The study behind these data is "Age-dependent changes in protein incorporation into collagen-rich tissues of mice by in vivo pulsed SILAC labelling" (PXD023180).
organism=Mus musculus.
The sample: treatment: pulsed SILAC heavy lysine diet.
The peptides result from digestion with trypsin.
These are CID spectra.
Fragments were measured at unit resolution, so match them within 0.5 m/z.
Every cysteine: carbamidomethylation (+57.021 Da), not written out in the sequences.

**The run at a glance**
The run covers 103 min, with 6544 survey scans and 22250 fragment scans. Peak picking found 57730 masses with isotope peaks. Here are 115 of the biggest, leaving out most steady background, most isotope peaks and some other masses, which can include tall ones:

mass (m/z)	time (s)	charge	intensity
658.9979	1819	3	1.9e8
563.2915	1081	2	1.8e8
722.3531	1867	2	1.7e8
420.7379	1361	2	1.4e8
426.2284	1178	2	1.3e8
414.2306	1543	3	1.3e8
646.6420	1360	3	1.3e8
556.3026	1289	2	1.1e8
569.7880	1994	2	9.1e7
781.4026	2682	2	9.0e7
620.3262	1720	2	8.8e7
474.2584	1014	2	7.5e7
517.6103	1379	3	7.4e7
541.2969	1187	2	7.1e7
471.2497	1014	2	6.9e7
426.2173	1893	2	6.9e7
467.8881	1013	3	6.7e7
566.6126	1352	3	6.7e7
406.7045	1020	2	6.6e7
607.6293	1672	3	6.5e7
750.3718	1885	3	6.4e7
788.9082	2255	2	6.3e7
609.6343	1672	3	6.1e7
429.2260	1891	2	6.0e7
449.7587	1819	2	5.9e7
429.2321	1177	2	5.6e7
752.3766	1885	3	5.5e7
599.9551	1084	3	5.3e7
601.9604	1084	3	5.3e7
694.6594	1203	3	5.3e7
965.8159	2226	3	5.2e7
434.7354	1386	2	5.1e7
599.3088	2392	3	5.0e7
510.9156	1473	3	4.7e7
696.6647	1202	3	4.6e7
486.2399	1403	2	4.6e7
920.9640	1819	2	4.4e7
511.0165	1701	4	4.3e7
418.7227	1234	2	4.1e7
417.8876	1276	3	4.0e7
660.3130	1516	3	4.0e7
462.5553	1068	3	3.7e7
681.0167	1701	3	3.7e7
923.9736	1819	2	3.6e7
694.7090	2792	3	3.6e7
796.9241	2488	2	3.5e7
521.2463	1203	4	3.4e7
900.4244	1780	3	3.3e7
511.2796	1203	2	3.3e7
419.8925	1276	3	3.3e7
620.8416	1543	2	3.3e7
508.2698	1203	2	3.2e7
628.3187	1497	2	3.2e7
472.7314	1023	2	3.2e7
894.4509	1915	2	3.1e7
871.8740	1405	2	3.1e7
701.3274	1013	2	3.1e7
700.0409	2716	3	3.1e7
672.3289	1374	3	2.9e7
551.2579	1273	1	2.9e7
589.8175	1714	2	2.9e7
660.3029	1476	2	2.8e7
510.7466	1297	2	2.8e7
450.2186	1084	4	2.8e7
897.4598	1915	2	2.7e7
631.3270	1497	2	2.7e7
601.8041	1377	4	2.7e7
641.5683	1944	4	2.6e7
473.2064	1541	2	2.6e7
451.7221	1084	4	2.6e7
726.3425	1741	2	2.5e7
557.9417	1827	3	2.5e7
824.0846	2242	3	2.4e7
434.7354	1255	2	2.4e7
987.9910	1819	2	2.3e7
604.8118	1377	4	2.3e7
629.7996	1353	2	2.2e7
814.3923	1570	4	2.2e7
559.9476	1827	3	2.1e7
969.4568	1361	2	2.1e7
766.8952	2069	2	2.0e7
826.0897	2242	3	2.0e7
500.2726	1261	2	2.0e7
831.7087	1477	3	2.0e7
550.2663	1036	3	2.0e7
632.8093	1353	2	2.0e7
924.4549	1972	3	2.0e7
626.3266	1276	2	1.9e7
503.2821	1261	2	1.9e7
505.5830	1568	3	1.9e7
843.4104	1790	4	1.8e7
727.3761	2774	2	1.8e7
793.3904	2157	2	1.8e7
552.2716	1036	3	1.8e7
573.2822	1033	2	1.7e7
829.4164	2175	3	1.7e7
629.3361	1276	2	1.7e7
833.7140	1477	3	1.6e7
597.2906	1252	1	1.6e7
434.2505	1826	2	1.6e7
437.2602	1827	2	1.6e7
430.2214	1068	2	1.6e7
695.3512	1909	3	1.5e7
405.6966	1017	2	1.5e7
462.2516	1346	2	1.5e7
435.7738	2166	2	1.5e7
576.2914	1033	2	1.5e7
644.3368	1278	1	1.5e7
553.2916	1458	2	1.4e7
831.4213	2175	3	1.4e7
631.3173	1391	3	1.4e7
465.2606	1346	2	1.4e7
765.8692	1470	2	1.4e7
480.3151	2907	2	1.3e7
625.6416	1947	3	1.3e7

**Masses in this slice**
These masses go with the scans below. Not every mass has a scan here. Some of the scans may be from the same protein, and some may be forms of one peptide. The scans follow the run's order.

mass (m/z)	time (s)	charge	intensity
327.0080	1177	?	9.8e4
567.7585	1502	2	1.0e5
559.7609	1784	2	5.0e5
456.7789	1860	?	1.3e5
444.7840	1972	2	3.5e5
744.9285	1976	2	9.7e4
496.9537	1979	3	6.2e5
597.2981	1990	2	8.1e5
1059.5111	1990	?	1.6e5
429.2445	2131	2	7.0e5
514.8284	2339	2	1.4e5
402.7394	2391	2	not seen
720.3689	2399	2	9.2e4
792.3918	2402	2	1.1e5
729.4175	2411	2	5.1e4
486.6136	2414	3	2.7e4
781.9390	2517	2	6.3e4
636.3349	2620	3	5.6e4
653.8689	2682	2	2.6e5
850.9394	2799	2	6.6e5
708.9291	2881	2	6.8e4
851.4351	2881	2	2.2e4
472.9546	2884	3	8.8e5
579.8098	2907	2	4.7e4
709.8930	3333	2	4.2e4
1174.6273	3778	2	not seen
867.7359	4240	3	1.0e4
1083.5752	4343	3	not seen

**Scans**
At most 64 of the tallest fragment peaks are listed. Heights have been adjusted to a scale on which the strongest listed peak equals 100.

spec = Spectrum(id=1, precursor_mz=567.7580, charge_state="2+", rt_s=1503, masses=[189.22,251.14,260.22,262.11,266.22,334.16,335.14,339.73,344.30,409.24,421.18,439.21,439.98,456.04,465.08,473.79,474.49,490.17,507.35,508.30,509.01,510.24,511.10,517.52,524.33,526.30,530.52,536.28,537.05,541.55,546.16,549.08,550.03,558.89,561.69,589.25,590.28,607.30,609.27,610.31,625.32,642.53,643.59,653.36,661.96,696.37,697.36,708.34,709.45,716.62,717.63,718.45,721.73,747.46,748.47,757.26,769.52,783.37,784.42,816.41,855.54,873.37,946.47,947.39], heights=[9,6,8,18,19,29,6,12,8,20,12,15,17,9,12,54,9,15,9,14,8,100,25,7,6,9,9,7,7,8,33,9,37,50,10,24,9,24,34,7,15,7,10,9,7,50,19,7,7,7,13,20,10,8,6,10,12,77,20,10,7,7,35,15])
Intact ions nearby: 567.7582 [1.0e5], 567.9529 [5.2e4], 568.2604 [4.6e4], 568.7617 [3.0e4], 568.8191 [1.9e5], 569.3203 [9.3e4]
Matched peaks: 189.22 -> b2+, 262.11 -> y2+, 334.16 -> b3-H2O+, 409.24 -> y3+, 421.18 -> b4-H2O+, 439.21 -> b4+, 473.79 -> y8++, 508.30 -> b5-H2O+ or y9-H2O++, 510.24 -> y4+, 511.10 -> y4+ isotope, 517.52 -> y9++, 526.30 -> b5+, 558.89 -> precursor-H2O++, 607.30 -> b6-H2O+, 609.27 -> y5+, 610.31 -> y5+ isotope, 625.32 -> b6+, 696.37 -> y6+, 697.36 -> y6+ isotope, 708.34 -> b7-H2O+, 783.37 -> y7+, 784.42 -> y7+ isotope, 873.37 -> b8+, 946.47 -> y8+, 947.39 -> y8+ isotope
First choice: TSYSSVTM[+15.9949]SR [99%]

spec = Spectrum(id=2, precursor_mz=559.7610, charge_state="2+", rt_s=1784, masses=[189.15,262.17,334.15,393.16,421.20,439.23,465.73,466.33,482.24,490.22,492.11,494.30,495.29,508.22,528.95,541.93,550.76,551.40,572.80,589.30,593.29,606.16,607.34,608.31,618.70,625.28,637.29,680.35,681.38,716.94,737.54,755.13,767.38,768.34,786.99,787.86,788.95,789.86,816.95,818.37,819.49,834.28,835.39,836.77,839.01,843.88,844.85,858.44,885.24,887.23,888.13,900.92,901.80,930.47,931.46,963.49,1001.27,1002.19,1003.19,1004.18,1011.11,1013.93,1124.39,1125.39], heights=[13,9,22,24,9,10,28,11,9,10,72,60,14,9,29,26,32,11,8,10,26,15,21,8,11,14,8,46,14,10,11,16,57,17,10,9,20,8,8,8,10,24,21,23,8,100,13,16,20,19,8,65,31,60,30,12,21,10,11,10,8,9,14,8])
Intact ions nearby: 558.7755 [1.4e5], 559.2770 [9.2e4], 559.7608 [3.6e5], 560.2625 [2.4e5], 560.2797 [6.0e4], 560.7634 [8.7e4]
Relative to scan 1, the neutral mass is about 15.99 Da lighter. Recurring here: scan 1's b2+, b4+, b6+ and y2+. Moved by the same mass: that scan's y3+ to 393.16, y4+ to 494.30, y5+ to 593.29, y6+ to 680.35, y7+ to 767.38.
Matched peaks: 189.15 -> b2+, 262.17 -> y2+, 334.15 -> b3-H2O+, 393.16 -> y3+, 421.20 -> b4-H2O+, 439.23 -> b4+, 465.73 -> y8++, 494.30 -> y4+, 495.29 -> y4+ isotope, 508.22 -> b5-H2O+, 550.76 -> precursor-H2O++, 593.29 -> y5+, 607.34 -> b6-H2O+, 608.31 -> b6-H2O+ isotope, 625.28 -> b6+, 680.35 -> y6+, 681.38 -> y6+ isotope, 767.38 -> y7+, 768.34 -> y7+ isotope, 930.47 -> y8+, 931.46 -> y8+ isotope
First choice: TSYSSVTMSR [99%]

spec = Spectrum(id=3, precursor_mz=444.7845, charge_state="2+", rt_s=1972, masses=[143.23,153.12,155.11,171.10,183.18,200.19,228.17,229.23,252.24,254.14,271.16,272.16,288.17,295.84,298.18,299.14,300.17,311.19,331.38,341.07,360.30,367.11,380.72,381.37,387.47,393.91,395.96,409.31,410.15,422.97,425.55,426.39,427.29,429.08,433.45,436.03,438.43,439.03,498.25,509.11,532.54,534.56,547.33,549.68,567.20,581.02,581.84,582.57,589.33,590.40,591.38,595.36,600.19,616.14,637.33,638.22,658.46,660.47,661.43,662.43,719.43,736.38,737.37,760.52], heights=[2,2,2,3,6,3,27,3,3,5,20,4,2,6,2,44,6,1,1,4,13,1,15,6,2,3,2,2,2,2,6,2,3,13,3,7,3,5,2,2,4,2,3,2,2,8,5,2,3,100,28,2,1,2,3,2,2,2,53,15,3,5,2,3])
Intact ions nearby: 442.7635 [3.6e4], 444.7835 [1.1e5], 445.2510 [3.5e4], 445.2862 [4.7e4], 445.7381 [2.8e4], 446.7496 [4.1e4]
Matched peaks: 200.19 -> a3+, 228.17 -> b3+, 252.24 -> y2+, 271.16 -> a4+, 299.14 -> b4+, 380.72 -> y7++, 409.31 -> y8++, 590.40 -> y5+, 591.38 -> y5+ isotope, 637.33 -> b7+, 661.43 -> y6+, 662.43 -> y6+ isotope, 719.43 -> b8-NH3+, 736.38 -> b8+, 737.37 -> b8+ isotope, 760.52 -> y7+
First choice: AGVAPLQVK[+6.0201] [99%]

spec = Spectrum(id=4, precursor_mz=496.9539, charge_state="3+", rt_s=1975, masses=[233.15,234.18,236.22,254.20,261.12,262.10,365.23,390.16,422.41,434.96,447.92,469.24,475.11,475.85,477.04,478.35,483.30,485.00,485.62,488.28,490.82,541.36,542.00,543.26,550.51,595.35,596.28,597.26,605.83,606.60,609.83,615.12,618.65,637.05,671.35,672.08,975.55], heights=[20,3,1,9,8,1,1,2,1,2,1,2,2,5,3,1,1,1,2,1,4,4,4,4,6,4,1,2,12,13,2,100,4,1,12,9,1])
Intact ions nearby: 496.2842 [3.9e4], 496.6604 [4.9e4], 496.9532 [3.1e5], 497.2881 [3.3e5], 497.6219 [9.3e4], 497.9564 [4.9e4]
Matched peaks: 233.15 -> a2+, 254.20 -> y2+, 261.12 -> b2+, 541.36 -> y9-H2O++, 550.51 -> y9++, 595.35 -> y5+, 596.28 -> y5+ isotope, 605.83 -> y10-H2O++, 615.12 -> y10++, 618.65 -> b10++, 671.35 -> y11++
First choice: FLEQQNK[+6.0201]VLETK[+6.0201] [99%]

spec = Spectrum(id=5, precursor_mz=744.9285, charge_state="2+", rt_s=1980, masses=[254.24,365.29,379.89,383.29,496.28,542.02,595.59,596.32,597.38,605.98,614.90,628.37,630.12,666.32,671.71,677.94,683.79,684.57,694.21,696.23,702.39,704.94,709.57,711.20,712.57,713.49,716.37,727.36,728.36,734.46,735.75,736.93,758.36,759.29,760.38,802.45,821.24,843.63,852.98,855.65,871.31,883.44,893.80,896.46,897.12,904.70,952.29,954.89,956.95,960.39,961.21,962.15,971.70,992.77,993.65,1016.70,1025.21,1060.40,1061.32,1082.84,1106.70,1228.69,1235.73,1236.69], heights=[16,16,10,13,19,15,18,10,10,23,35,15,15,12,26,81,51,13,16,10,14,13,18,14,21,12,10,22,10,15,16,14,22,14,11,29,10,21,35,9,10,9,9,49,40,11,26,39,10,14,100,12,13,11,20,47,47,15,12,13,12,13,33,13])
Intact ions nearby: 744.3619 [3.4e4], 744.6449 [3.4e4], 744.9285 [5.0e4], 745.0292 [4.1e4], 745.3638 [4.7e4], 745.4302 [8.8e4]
The same neutral mass as scan 4, at another charge and at about the same time. Recurring here: that scan's y2+, y5+, y10++ and y11++.
Matched peaks: 254.24 -> y2+, 365.29 -> y3-H2O+ or y6++, 383.29 -> y3+, 496.28 -> y4+, 595.59 -> y5+, 614.90 -> y10++, 628.37 -> b5-H2O+, 671.71 -> y11++, 712.57 -> y6-NH3+, 713.49 -> y6-NH3+ isotope, 843.63 -> y7+, 971.70 -> y8+, 993.65 -> b8+, 1106.70 -> b9+, 1228.69 -> y10+, 1235.73 -> b10+, 1236.69 -> b10+ isotope
First choice: FLEQQNK[+6.0201]VLETK[+6.0201] [99%]

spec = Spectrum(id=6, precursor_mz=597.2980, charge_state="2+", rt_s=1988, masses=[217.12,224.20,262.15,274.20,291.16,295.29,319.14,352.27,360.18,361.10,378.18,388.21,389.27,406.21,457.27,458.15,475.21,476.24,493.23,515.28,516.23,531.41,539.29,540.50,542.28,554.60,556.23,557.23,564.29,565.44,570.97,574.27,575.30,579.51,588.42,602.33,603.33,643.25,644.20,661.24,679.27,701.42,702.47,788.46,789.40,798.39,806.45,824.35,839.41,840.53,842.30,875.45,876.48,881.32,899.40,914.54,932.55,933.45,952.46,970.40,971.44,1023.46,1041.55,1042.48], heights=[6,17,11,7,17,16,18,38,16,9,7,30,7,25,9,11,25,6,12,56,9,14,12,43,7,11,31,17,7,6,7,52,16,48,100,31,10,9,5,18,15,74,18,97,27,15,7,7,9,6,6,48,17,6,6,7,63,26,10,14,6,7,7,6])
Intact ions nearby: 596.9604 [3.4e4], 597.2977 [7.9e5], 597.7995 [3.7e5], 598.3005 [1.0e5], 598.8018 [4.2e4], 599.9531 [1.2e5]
Matched peaks: 224.20 -> y2+, 262.15 -> b3+, 291.16 -> a4+, 295.29 -> y3+, 319.14 -> b4+, 352.27 -> y4+, 378.18 -> a5+, 388.21 -> b5-H2O+, 389.27 -> b5-H2O+ isotope, 406.21 -> b5+, 475.21 -> b6-H2O+, 493.23 -> b6+, 515.28 -> y5+, 516.23 -> y5+ isotope, 531.41 -> y11-H2O++, 540.50 -> y11++, 564.29 -> a7+, 574.27 -> b7-H2O+, 575.30 -> b7-H2O+ isotope, 588.42 -> precursor-H2O++, 602.33 -> y6+, 603.33 -> y6+ isotope, 661.24 -> b8-H2O+, 679.27 -> b8+, 701.42 -> y7+, 702.47 -> y7+ isotope, 788.46 -> y8+, 789.40 -> y8+ isotope, 824.35 -> b9-H2O+, 842.30 -> b9+, 875.45 -> y9+, 876.48 -> y9+ isotope, 881.32 -> b10-H2O+, 899.40 -> b10+, 914.54 -> y10-H2O+, 932.55 -> y10+, 933.45 -> y10+ isotope, 952.46 -> b11-H2O+, 970.40 -> b11+, 971.44 -> b11+ isotope, 1023.46 -> b12-H2O+, 1041.55 -> b12+
First choice: GGFGSSVSYGAAK[+6.0201] [99%]

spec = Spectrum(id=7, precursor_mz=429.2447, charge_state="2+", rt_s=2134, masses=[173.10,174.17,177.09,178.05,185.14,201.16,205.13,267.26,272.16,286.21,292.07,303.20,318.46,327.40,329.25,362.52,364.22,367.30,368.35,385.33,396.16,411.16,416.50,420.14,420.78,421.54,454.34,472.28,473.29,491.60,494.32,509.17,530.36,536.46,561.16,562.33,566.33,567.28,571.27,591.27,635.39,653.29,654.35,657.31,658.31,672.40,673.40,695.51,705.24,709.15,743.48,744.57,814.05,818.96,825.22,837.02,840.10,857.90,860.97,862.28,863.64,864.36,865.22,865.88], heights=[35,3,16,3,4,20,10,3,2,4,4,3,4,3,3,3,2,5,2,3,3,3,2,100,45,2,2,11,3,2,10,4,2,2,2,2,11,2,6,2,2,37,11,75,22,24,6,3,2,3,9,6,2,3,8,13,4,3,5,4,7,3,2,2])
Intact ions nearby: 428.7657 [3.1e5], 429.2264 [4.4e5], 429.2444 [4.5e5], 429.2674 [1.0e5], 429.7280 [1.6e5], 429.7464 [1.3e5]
Matched peaks: 173.10 -> a2+, 201.16 -> b2+, 267.26 -> y3+, 364.22 -> b3+, 420.14 -> precursor-H2O++, 494.32 -> y5+, 591.27 -> b5+, 657.31 -> y6+, 658.31 -> y6+ isotope
First choice: SLYNLGGK[+6.0201] [90%]

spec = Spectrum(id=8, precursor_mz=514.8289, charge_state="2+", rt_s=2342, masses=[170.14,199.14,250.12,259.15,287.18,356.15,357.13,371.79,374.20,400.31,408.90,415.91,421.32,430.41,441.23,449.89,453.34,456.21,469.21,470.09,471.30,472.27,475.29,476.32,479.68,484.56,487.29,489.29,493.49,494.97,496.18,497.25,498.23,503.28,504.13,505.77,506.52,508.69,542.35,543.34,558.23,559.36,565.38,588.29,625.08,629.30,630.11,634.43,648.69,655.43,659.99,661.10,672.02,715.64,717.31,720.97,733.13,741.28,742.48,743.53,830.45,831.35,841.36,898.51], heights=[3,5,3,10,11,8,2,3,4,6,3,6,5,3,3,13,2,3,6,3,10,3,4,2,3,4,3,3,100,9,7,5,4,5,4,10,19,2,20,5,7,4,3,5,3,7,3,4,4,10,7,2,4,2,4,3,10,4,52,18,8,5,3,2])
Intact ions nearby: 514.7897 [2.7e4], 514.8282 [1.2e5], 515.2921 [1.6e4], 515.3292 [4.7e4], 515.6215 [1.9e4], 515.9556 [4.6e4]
Matched peaks: 287.18 -> y2+, 374.20 -> y3+, 505.77 -> precursor-H2O++, 542.35 -> b4+, 543.34 -> b4+ isotope, 655.43 -> b5+, 742.48 -> b6+, 743.53 -> b6+ isotope
First choice: WLLELSK[+6.0201]K[+6.0201] [35%]

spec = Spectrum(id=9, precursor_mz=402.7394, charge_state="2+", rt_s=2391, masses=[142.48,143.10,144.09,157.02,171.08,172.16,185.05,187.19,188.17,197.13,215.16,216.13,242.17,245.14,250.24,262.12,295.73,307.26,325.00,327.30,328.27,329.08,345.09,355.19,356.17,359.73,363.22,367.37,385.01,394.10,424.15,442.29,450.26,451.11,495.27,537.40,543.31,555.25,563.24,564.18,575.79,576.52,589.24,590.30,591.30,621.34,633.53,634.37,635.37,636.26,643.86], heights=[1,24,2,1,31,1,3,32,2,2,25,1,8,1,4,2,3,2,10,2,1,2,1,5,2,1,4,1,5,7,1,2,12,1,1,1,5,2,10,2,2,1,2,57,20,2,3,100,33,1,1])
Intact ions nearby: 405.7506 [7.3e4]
Matched peaks: 187.19 -> a2+, 215.16 -> b2+, 250.24 -> y2+, 295.73 -> y5++, 555.25 -> b5+, 590.30 -> y5+, 591.30 -> y5+ isotope, 634.37 -> b6-H2O+, 635.37 -> b6-H2O+ isotope
First choice: TLPWGPK[+6.0201] [80%]

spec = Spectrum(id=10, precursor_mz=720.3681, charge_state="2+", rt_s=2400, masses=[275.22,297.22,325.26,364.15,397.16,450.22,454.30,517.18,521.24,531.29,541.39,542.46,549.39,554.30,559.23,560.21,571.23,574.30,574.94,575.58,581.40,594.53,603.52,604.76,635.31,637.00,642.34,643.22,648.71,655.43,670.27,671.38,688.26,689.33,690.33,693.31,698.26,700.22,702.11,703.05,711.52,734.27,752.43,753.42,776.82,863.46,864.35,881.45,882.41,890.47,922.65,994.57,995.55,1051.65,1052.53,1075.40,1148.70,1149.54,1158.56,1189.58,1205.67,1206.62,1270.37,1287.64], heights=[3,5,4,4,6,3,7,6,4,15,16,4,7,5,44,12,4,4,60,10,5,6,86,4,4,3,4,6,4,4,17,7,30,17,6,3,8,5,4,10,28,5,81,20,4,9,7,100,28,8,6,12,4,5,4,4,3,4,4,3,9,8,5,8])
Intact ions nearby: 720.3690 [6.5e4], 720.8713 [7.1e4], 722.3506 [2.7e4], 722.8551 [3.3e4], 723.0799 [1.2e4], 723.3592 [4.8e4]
Matched peaks: 531.29 -> a6+, 541.39 -> b6-H2O+, 542.46 -> b6-H2O+ isotope, 554.30 -> y5+, 559.23 -> b6+, 560.21 -> b6+ isotope, 574.94 -> y11++, 603.52 -> y12++, 655.43 -> y6+, 670.27 -> b7-H2O+, 671.38 -> b7-H2O+ isotope, 688.26 -> b7+, 689.33 -> b7+ isotope, 711.52 -> precursor-H2O++, 752.43 -> y7+, 753.42 -> y7+ isotope, 863.46 -> y8-H2O+, 881.45 -> y8+, 882.41 -> y8+ isotope, 994.57 -> y9+, 995.55 -> y9+ isotope, 1051.65 -> y10+, 1052.53 -> y10+ isotope, 1148.70 -> y11+, 1205.67 -> y12+, 1206.62 -> y12+ isotope, 1287.64 -> b13+
First choice: AYGPGIEPTGNMVK[+6.0201] [99%]

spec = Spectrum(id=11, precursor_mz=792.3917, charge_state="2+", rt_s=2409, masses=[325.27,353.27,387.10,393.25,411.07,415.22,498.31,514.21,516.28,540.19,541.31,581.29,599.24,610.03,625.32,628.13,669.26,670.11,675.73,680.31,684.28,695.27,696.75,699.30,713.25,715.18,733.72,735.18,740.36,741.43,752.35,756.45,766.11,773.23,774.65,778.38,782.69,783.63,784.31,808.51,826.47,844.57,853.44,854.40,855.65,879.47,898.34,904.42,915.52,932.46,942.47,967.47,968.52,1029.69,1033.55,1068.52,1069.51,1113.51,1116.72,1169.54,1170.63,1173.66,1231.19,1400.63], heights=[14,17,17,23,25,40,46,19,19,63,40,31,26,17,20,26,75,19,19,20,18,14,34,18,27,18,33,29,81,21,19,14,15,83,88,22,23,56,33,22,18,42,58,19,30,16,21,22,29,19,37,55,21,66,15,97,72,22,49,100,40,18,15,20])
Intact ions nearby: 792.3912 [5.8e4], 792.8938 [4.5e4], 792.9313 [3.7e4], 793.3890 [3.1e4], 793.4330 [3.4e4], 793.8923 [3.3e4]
Matched peaks: 393.25 -> y3-H2O+, 415.22 -> b4+, 498.31 -> b5-H2O+, 516.28 -> b5+, 540.19 -> y4+, 599.24 -> b6-H2O+, 669.26 -> y5+, 670.11 -> y5+ isotope, 699.30 -> y12++, 713.25 -> b7-H2O+, 740.36 -> y6+, 741.43 -> y6+ isotope, 783.63 -> precursor-H2O++, 826.47 -> b8-H2O+, 844.57 -> b8+, 853.44 -> y7+, 854.40 -> y7+ isotope, 915.52 -> b9+, 967.47 -> y8+, 968.52 -> y8+ isotope, 1068.52 -> y9+, 1069.51 -> y9+ isotope, 1169.54 -> y10+, 1170.63 -> y10+ isotope, 1173.66 -> b11+
First choice: VSDLTTNLAEEEEK[+6.0201] [99%]

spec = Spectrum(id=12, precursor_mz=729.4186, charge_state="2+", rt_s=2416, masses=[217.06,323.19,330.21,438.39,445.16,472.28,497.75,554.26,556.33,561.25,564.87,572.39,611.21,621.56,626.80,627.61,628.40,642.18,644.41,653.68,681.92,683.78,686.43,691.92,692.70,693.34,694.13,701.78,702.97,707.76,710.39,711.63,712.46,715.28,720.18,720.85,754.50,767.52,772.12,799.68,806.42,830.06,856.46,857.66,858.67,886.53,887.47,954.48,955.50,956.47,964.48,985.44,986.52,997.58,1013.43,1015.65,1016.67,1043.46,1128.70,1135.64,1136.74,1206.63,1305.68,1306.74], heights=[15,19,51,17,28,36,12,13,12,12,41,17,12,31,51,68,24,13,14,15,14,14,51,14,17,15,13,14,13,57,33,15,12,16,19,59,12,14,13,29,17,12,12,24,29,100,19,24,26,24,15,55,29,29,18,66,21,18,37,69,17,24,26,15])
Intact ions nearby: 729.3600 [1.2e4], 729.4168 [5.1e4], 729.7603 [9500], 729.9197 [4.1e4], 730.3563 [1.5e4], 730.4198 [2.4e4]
Matched peaks: 217.06 -> b2+, 323.19 -> y3+, 330.21 -> b3+, 438.39 -> y4+, 554.26 -> b5-H2O+, 564.87 -> y10++, 572.39 -> y5+ or b5+, 621.56 -> y11++, 686.43 -> y6+, 720.85 -> precursor-H2O++, 754.50 -> b7-H2O+, 799.68 -> y7+, 886.53 -> y8+, 887.47 -> y8+ isotope, 997.58 -> y9-H2O+, 1015.65 -> y9+, 1016.67 -> y9+ isotope, 1128.70 -> y10+, 1135.64 -> b10+, 1136.74 -> b10+ isotope, 1206.63 -> b11+, 1305.68 -> b12+, 1306.74 -> b12+ isotope
First choice: SELLESLNK[+6.0201]DAVK[+6.0201] [99%]

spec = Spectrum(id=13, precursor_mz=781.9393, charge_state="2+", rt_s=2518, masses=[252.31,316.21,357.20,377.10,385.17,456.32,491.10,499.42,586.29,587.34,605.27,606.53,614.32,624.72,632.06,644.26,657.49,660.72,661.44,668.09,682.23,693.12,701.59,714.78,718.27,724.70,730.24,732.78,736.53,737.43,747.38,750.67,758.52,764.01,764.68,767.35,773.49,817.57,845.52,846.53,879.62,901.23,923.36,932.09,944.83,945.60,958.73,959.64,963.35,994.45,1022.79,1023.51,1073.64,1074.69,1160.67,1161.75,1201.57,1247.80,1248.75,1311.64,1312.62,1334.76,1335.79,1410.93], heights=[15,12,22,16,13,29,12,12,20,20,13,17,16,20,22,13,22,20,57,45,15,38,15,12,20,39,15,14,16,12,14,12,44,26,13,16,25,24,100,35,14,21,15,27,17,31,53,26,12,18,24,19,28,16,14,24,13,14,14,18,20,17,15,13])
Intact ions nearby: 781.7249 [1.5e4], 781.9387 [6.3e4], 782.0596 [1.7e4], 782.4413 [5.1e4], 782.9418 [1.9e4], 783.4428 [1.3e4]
Matched peaks: 252.31 -> y2+, 316.21 -> b3+, 385.17 -> b4-H2O+, 499.42 -> y4+, 586.29 -> y5+, 605.27 -> b6+, 657.49 -> y6+, 668.09 -> y13++, 718.27 -> b7+, 724.70 -> y14++, 758.52 -> y7+, 845.52 -> y8+, 846.53 -> y8+ isotope, 958.73 -> y9+, 959.64 -> y9+ isotope, 1073.64 -> y10+, 1074.69 -> y10+ isotope, 1160.67 -> y11+, 1247.80 -> y12+, 1311.64 -> b13+, 1334.76 -> y13+, 1335.79 -> y13+ isotope
First choice: DLSSSDLSTASK[+6.0201]IVK[+6.0201] [99%]

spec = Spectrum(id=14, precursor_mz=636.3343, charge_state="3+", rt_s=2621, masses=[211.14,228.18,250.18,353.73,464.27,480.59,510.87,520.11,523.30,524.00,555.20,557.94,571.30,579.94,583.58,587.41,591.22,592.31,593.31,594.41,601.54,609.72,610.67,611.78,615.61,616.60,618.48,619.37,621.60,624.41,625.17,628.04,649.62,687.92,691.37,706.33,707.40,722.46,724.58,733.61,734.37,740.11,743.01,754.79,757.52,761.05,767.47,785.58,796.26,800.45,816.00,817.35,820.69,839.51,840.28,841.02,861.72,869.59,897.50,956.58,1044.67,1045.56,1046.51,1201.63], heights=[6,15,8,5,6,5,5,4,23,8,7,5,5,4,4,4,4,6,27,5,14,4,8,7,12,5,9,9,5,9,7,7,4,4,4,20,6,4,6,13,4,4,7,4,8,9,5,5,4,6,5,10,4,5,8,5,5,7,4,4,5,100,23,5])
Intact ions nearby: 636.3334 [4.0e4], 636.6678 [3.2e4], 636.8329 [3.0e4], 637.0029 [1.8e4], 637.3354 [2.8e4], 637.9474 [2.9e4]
Matched peaks: 211.14 -> b2-H2O+, 250.18 -> y2+, 464.27 -> y4+, 593.31 -> y5+, 594.41 -> y5+ isotope, 601.54 -> b11++, 621.60 -> y11++, 706.33 -> y6+, 707.40 -> y6+ isotope, 722.46 -> b13++, 733.61 -> y13++, 767.47 -> b7+, 840.28 -> y15++, 897.50 -> y16++, 956.58 -> y8+, 1201.63 -> b11+
First choice: LDNVSHTPSSYIETLPK[+6.0201] [98%]

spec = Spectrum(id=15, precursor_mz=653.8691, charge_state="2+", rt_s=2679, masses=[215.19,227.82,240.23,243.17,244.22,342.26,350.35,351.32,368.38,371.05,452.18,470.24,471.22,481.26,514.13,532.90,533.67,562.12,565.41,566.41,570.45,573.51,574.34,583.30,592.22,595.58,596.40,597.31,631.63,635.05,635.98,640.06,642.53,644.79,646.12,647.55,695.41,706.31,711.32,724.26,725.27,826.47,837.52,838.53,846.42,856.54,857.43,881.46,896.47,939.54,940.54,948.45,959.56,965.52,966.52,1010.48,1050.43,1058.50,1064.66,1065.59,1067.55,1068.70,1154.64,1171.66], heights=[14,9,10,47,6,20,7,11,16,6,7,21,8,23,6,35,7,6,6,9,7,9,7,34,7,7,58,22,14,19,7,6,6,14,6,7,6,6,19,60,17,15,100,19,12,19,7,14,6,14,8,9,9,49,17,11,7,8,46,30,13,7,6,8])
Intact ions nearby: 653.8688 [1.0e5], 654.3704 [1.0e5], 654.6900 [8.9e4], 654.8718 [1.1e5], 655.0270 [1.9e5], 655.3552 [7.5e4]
Matched peaks: 215.19 -> a2+, 240.23 -> y2+, 243.17 -> b2+, 342.26 -> b3+, 350.35 -> y3-H2O+, 351.32 -> y3-NH3+, 368.38 -> y3+, 452.18 -> b4-H2O+, 470.24 -> b4+, 471.22 -> b4+ isotope, 481.26 -> y4+, 532.90 -> y9++, 565.41 -> b5-H2O+, 566.41 -> b5-NH3+, 583.30 -> b5+, 596.40 -> y5+, 597.31 -> y5+ isotope, 644.79 -> precursor-H2O++, 711.32 -> b6+, 724.26 -> y6+, 725.27 -> y6+ isotope, 826.47 -> b7+, 837.52 -> y7+, 838.53 -> y7+ isotope, 939.54 -> b8+, 940.54 -> b8+ isotope, 948.45 -> y8-NH3+, 965.52 -> y8+, 966.52 -> y8+ isotope, 1064.66 -> y9+, 1065.59 -> y9+ isotope, 1067.55 -> b9+, 1068.70 -> b9+ isotope, 1154.64 -> b10+
First choice: LEVQLQDLQSK[+6.0201] [99%]

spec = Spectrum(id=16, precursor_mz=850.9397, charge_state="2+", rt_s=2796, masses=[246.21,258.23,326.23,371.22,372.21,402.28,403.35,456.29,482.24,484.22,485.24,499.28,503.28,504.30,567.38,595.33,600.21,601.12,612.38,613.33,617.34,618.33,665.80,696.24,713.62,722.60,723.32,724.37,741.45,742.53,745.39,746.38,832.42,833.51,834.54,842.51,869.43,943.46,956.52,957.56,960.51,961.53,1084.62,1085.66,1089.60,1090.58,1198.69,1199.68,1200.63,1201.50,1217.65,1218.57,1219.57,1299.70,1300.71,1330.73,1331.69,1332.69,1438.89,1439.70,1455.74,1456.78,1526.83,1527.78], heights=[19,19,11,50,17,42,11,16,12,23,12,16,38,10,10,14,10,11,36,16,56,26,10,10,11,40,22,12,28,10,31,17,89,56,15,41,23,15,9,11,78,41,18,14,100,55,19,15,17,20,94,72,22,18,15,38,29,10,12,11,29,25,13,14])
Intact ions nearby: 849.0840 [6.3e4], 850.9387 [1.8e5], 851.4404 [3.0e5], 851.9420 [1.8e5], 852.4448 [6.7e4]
Matched peaks: 246.21 -> y2+, 258.23 -> b2+, 371.22 -> b3+, 372.21 -> b3+ isotope, 402.28 -> y4+, 403.35 -> y4+ isotope, 456.29 -> a4+, 484.22 -> b4+, 503.28 -> y5+, 504.30 -> y5+ isotope, 595.33 -> b5-NH3+, 612.38 -> b5+, 613.33 -> b5+ isotope, 617.34 -> y6+, 618.33 -> y6+ isotope, 665.80 -> y12++, 722.60 -> y13++, 723.32 -> b6-H2O+, 741.45 -> b6+, 742.53 -> b6+ isotope, 745.39 -> y7+, 746.38 -> y7+ isotope, 832.42 -> y8+, 833.51 -> y8+ isotope, 869.43 -> b7+, 943.46 -> y9-NH3+, 956.52 -> b8+, 960.51 -> y9+, 961.53 -> y9+ isotope, 1084.62 -> b9+, 1085.66 -> b9+ isotope, 1089.60 -> y10+, 1090.58 -> y10+ isotope, 1198.69 -> b10+, 1199.68 -> b10+ isotope, 1217.65 -> y11+, 1218.57 -> y11+ isotope, 1299.70 -> b11+, 1300.71 -> b11+ isotope, 1330.73 -> y12+, 1331.69 -> y12+ isotope, 1455.74 -> b13+, 1456.78 -> b13+ isotope, 1526.83 -> b14+, 1527.78 -> b14+ isotope
First choice: WALLQEQSQNTGVAR [99%]

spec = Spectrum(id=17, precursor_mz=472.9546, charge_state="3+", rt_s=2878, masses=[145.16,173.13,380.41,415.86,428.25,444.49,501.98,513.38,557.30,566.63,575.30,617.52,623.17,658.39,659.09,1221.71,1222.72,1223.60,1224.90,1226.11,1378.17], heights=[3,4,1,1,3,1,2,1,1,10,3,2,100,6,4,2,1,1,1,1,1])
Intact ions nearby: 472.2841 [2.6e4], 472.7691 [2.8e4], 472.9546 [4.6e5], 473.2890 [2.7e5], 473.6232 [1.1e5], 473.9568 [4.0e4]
Matched peaks: 145.16 -> a2+, 173.13 -> b2+, 501.98 -> y8++, 566.63 -> y9++, 623.17 -> y10++
First choice: TALENEFVLLK[+6.0201]K[+6.0201] [99%]

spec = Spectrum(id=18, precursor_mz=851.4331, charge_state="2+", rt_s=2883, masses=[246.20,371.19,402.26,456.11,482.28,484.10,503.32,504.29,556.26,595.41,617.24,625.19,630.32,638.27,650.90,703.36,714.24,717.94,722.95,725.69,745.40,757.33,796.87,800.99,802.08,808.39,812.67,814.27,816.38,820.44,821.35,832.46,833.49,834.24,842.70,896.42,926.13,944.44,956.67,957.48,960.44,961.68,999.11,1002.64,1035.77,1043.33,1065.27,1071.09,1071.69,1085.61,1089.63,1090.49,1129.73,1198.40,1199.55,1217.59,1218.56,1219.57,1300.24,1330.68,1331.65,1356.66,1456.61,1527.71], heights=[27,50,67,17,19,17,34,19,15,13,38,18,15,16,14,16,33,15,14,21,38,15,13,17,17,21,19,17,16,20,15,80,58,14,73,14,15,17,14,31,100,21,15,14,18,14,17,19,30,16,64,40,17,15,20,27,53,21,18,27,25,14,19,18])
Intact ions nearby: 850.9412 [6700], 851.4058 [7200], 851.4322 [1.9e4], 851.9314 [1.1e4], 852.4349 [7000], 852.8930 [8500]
Compared with scan 16, this peptide measures about 0.99 Da heavier. The peaks in common include that scan's y4+, y5+, y6+, y7+, y8+, y9+, y10+ and y13++.
Matched peaks: 246.20 -> y2+, 371.19 -> b3+, 402.26 -> y4+, 503.32 -> y5+, 595.41 -> b5-H2O+, 617.24 -> y6+, 722.95 -> y13++, 745.40 -> y7+, 832.46 -> y8+, 842.70 -> precursor-H2O++, 957.48 -> b8+, 960.44 -> y9+, 1085.61 -> b9+, 1089.63 -> y10+, 1090.49 -> y10+ isotope, 1199.55 -> b10+, 1218.56 -> y11+, 1219.57 -> y11+ isotope, 1331.65 -> y12+, 1456.61 -> b13+, 1527.71 -> b14+
First choice: WALLQ[+0.9840]EQSQNTGVAR [65%] / WALLQEQ[+0.9840]SQNTGVAR [30%]
The peaks do not settle the modification site.

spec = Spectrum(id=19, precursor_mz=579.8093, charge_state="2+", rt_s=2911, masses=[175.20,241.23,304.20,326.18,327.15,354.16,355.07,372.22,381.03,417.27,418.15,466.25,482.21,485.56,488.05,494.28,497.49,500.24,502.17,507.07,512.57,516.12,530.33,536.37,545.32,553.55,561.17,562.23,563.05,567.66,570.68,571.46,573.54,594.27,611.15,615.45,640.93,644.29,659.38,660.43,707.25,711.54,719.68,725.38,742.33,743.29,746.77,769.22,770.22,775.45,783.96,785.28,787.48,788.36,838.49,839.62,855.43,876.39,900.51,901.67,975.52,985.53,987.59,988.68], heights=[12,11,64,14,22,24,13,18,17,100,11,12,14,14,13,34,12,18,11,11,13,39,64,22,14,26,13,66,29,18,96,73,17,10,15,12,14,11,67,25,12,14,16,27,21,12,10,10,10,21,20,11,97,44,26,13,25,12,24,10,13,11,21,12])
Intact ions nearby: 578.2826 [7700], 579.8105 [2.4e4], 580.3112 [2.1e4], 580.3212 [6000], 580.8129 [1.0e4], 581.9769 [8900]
Matched peaks: 175.20 -> y1+, 304.20 -> y2+, 354.16 -> b4-H2O+, 372.22 -> b4+, 417.27 -> y3+, 418.15 -> y3+ isotope, 482.21 -> b5-H2O+, 494.28 -> y8++, 500.24 -> b5+, 530.33 -> y4+, 570.68 -> precursor-H2O++, 659.38 -> y5+, 660.43 -> y5+ isotope, 725.38 -> b7-NH3+, 742.33 -> b7+, 743.29 -> b7+ isotope, 787.48 -> y6+, 788.36 -> y6+ isotope, 838.49 -> b8-NH3+, 839.62 -> b8-NH3+ isotope, 855.43 -> b8+, 900.51 -> y7+, 901.67 -> y7+ isotope, 987.59 -> y8+, 988.68 -> y8+ isotope
First choice: GNSLQEILER [99%]

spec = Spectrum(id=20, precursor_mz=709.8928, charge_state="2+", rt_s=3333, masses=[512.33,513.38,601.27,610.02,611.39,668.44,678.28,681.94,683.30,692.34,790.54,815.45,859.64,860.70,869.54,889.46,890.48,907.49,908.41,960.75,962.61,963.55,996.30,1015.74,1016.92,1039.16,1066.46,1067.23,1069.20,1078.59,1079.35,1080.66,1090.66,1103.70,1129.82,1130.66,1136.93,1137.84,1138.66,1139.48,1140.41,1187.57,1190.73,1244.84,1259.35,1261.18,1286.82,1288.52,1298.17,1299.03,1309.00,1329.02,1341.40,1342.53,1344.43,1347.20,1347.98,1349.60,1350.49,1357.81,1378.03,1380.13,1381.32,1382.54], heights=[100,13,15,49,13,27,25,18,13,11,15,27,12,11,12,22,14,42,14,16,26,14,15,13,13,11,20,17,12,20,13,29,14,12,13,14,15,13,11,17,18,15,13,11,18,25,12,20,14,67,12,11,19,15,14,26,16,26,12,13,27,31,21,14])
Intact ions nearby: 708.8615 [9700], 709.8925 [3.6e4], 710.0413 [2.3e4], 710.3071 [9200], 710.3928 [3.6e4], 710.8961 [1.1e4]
Matched peaks: 512.33 -> y4+, 513.38 -> y4+ isotope, 610.02 -> y11++, 611.39 -> y5+, 668.44 -> y6+, 815.45 -> y7+, 889.46 -> b9-H2O+, 907.49 -> b9+, 908.41 -> b9+ isotope, 962.61 -> y8+, 963.55 -> y8+ isotope, 1090.66 -> y10+, 1103.70 -> b11+
First choice: TVQGAFFGVPVYK[+6.0201] [99%]

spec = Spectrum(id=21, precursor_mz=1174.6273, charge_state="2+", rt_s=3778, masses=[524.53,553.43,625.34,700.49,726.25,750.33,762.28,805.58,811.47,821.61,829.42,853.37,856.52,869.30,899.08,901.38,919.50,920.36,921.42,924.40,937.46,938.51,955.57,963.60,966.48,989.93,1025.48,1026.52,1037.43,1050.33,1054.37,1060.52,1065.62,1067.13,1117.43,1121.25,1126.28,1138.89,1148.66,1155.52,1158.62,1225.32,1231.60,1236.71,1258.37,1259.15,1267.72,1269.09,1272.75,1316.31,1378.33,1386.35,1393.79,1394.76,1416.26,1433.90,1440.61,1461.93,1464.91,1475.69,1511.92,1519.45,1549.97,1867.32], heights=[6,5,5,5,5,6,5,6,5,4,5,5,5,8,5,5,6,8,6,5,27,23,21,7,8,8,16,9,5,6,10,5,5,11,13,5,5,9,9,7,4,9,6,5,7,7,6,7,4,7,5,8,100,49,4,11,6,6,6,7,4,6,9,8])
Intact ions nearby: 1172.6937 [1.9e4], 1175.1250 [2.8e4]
Matched peaks: 553.43 -> y5+, 700.49 -> y6+, 811.47 -> y7-H2O+, 829.42 -> y7+, 856.52 -> b10+, 937.46 -> b11-H2O+, 955.57 -> b11+, 989.93 -> y19++, 1025.48 -> y9+, 1026.52 -> y9+ isotope, 1067.13 -> y21++, 1138.89 -> y10+, 1393.79 -> y13+, 1394.76 -> y13+ isotope, 1549.97 -> y15+
First choice: ASGPGLNTTGVPASLPVEFTIDAK[+6.0201] [90%]

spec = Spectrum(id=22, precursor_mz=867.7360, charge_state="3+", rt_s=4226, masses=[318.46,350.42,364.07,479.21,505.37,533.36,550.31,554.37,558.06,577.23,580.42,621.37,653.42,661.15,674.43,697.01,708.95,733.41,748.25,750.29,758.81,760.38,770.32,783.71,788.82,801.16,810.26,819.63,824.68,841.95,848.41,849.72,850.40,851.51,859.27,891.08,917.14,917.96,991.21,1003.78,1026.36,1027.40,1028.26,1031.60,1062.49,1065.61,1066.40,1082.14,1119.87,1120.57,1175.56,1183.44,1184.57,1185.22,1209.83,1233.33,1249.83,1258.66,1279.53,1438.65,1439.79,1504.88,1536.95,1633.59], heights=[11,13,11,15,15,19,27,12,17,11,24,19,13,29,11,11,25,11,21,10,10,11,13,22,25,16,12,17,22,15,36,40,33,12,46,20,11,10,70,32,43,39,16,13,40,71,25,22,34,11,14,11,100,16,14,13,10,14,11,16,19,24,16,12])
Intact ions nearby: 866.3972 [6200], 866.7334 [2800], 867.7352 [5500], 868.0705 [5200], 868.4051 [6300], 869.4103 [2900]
Matched peaks: 364.07 -> b3+, 479.21 -> b4+, 550.31 -> b5+, 621.37 -> b6+, 661.15 -> y16+++, 674.43 -> y6+, 750.29 -> b7+, 788.82 -> y13++, 891.08 -> b15++, 991.21 -> y16++, 1026.36 -> b9+, 1062.49 -> y18++, 1065.61 -> y9+, 1119.87 -> y19++, 1438.65 -> y12+, 1633.59 -> b14+
First choice: AYEDAAEEFHPYIPFFATFDSK[+6.0201] [99%]

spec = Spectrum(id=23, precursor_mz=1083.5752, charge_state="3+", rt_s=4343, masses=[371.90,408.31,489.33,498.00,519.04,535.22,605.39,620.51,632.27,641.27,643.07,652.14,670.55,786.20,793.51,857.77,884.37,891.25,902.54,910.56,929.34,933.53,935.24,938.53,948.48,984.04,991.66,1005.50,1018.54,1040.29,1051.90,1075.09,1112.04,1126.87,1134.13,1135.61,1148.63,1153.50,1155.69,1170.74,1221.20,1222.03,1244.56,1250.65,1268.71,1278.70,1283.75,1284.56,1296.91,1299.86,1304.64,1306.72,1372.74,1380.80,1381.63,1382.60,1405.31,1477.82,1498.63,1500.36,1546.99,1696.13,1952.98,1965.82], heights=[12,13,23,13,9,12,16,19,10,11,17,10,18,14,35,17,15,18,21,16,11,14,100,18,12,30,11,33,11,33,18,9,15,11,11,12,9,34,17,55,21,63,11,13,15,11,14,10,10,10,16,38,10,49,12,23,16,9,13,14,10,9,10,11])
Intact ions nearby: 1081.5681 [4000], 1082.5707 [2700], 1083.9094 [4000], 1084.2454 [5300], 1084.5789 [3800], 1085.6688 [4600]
Matched peaks: 408.31 -> y4+, 643.07 -> y12++, 793.51 -> y15++, 935.24 -> y18++, 991.66 -> y19++, 1005.50 -> b9-H2O+, 1040.29 -> y20++, 1153.50 -> b10-NH3+, 1170.74 -> y22++ or b10+, 1221.20 -> y23++, 1250.65 -> b11-NH3+, 1268.71 -> y24-H2O++, 1306.72 -> y25++, 1380.80 -> b12+, 1381.63 -> b12+ isotope, 1477.82 -> b13+
First choice: EMYTLGITNFPIPGEPGFPLNAIYAK[+6.0201]PASK[+6.0201] [90%]

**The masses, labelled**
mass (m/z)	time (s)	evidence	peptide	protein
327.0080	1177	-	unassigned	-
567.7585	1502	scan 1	TSYSSVTM[+15.9949]SR	Krt79 (or a close relative)
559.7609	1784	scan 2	TSYSSVTMSR	Krt79 (or a close relative)
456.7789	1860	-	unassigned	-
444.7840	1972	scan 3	AGVAPLQVK[+6.0201]	Flna
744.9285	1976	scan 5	FLEQQNK[+6.0201]VLETK[+6.0201]	Krt79 (or a close relative)
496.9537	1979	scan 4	FLEQQNK[+6.0201]VLETK[+6.0201]	Krt79 (or a close relative)
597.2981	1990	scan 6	GGFGSSVSYGAAK[+6.0201]	Krt79 (or a close relative)
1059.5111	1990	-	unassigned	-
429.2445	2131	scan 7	SLYNLGGK[+6.0201]	Krt79 (or a close relative)
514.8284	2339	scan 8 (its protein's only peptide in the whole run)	WLLELSK[+6.0201]K[+6.0201] (only a guess)	Agl, if the peptide is right (rests on one peptide)
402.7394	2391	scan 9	TLPWGPK[+6.0201] (uncertain)	Hdlbp, if the peptide is right
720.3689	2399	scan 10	AYGPGIEPTGNMVK[+6.0201]	Flna
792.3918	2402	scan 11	VSDLTTNLAEEEEK[+6.0201]	Myh11
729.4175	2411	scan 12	SELLESLNK[+6.0201]DAVK[+6.0201]	Pzp
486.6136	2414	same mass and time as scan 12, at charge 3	SELLESLNK[+6.0201]DAVK[+6.0201]	Pzp
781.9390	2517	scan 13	DLSSSDLSTASK[+6.0201]IVK[+6.0201]	Pzp
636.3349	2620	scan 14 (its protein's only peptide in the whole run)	LDNVSHTPSSYIETLPK[+6.0201]	Nap1l4 (rests on one peptide)
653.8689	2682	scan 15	LEVQLQDLQSK[+6.0201]	Myh11
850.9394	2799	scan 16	WALLQEQSQNTGVAR	Krt79 (or a close relative)
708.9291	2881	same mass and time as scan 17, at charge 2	TALENEFVLLK[+6.0201]K[+6.0201]	Krt79 (or a close relative)
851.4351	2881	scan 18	WALLQ[+0.9840]EQSQNTGVAR (site uncertain)	Krt79 (or a close relative)
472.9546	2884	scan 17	TALENEFVLLK[+6.0201]K[+6.0201]	Krt79 (or a close relative)
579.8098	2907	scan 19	GNSLQEILER	Hdlbp
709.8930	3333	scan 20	TVQGAFFGVPVYK[+6.0201]	Pzp
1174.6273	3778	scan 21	ASGPGLNTTGVPASLPVEFTIDAK[+6.0201]	Flna
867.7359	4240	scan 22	AYEDAAEEFHPYIPFFATFDSK[+6.0201]	Casq1
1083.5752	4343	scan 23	EMYTLGITNFPIPGEPGFPLNAIYAK[+6.0201]PASK[+6.0201]	Arpc3

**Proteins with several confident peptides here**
- Scans 1, 2, 4, 5, 6, 7, 16, 17 and 18: 6 peptides of Keratin, type II cytoskeletal 79 (Krt79, Q8VED5). These scans cover residues 31-40, 61-68, 159-185, 238-249 and 495-507 of its 531 residues. 1 of the peptides could also come from a close relative.
- Scans 3, 10 and 21: 3 peptides of Filamin-A (Flna, Q8BTM8). These scans cover residues 286-299, 1478-1486 and 1550-1573 of its 2647 residues.
- Scans 11 and 15: 2 peptides of Myosin-11 (Myh11, O08638). These scans cover residues 1008-1021 and 1257-1267 of its 1972 residues.
- Scans 12, 13 and 20: 3 peptides of Pregnancy zone protein (Pzp, Q61838). These scans cover residues 625-637, 1176-1188 and 1240-1254 of its 1495 residues.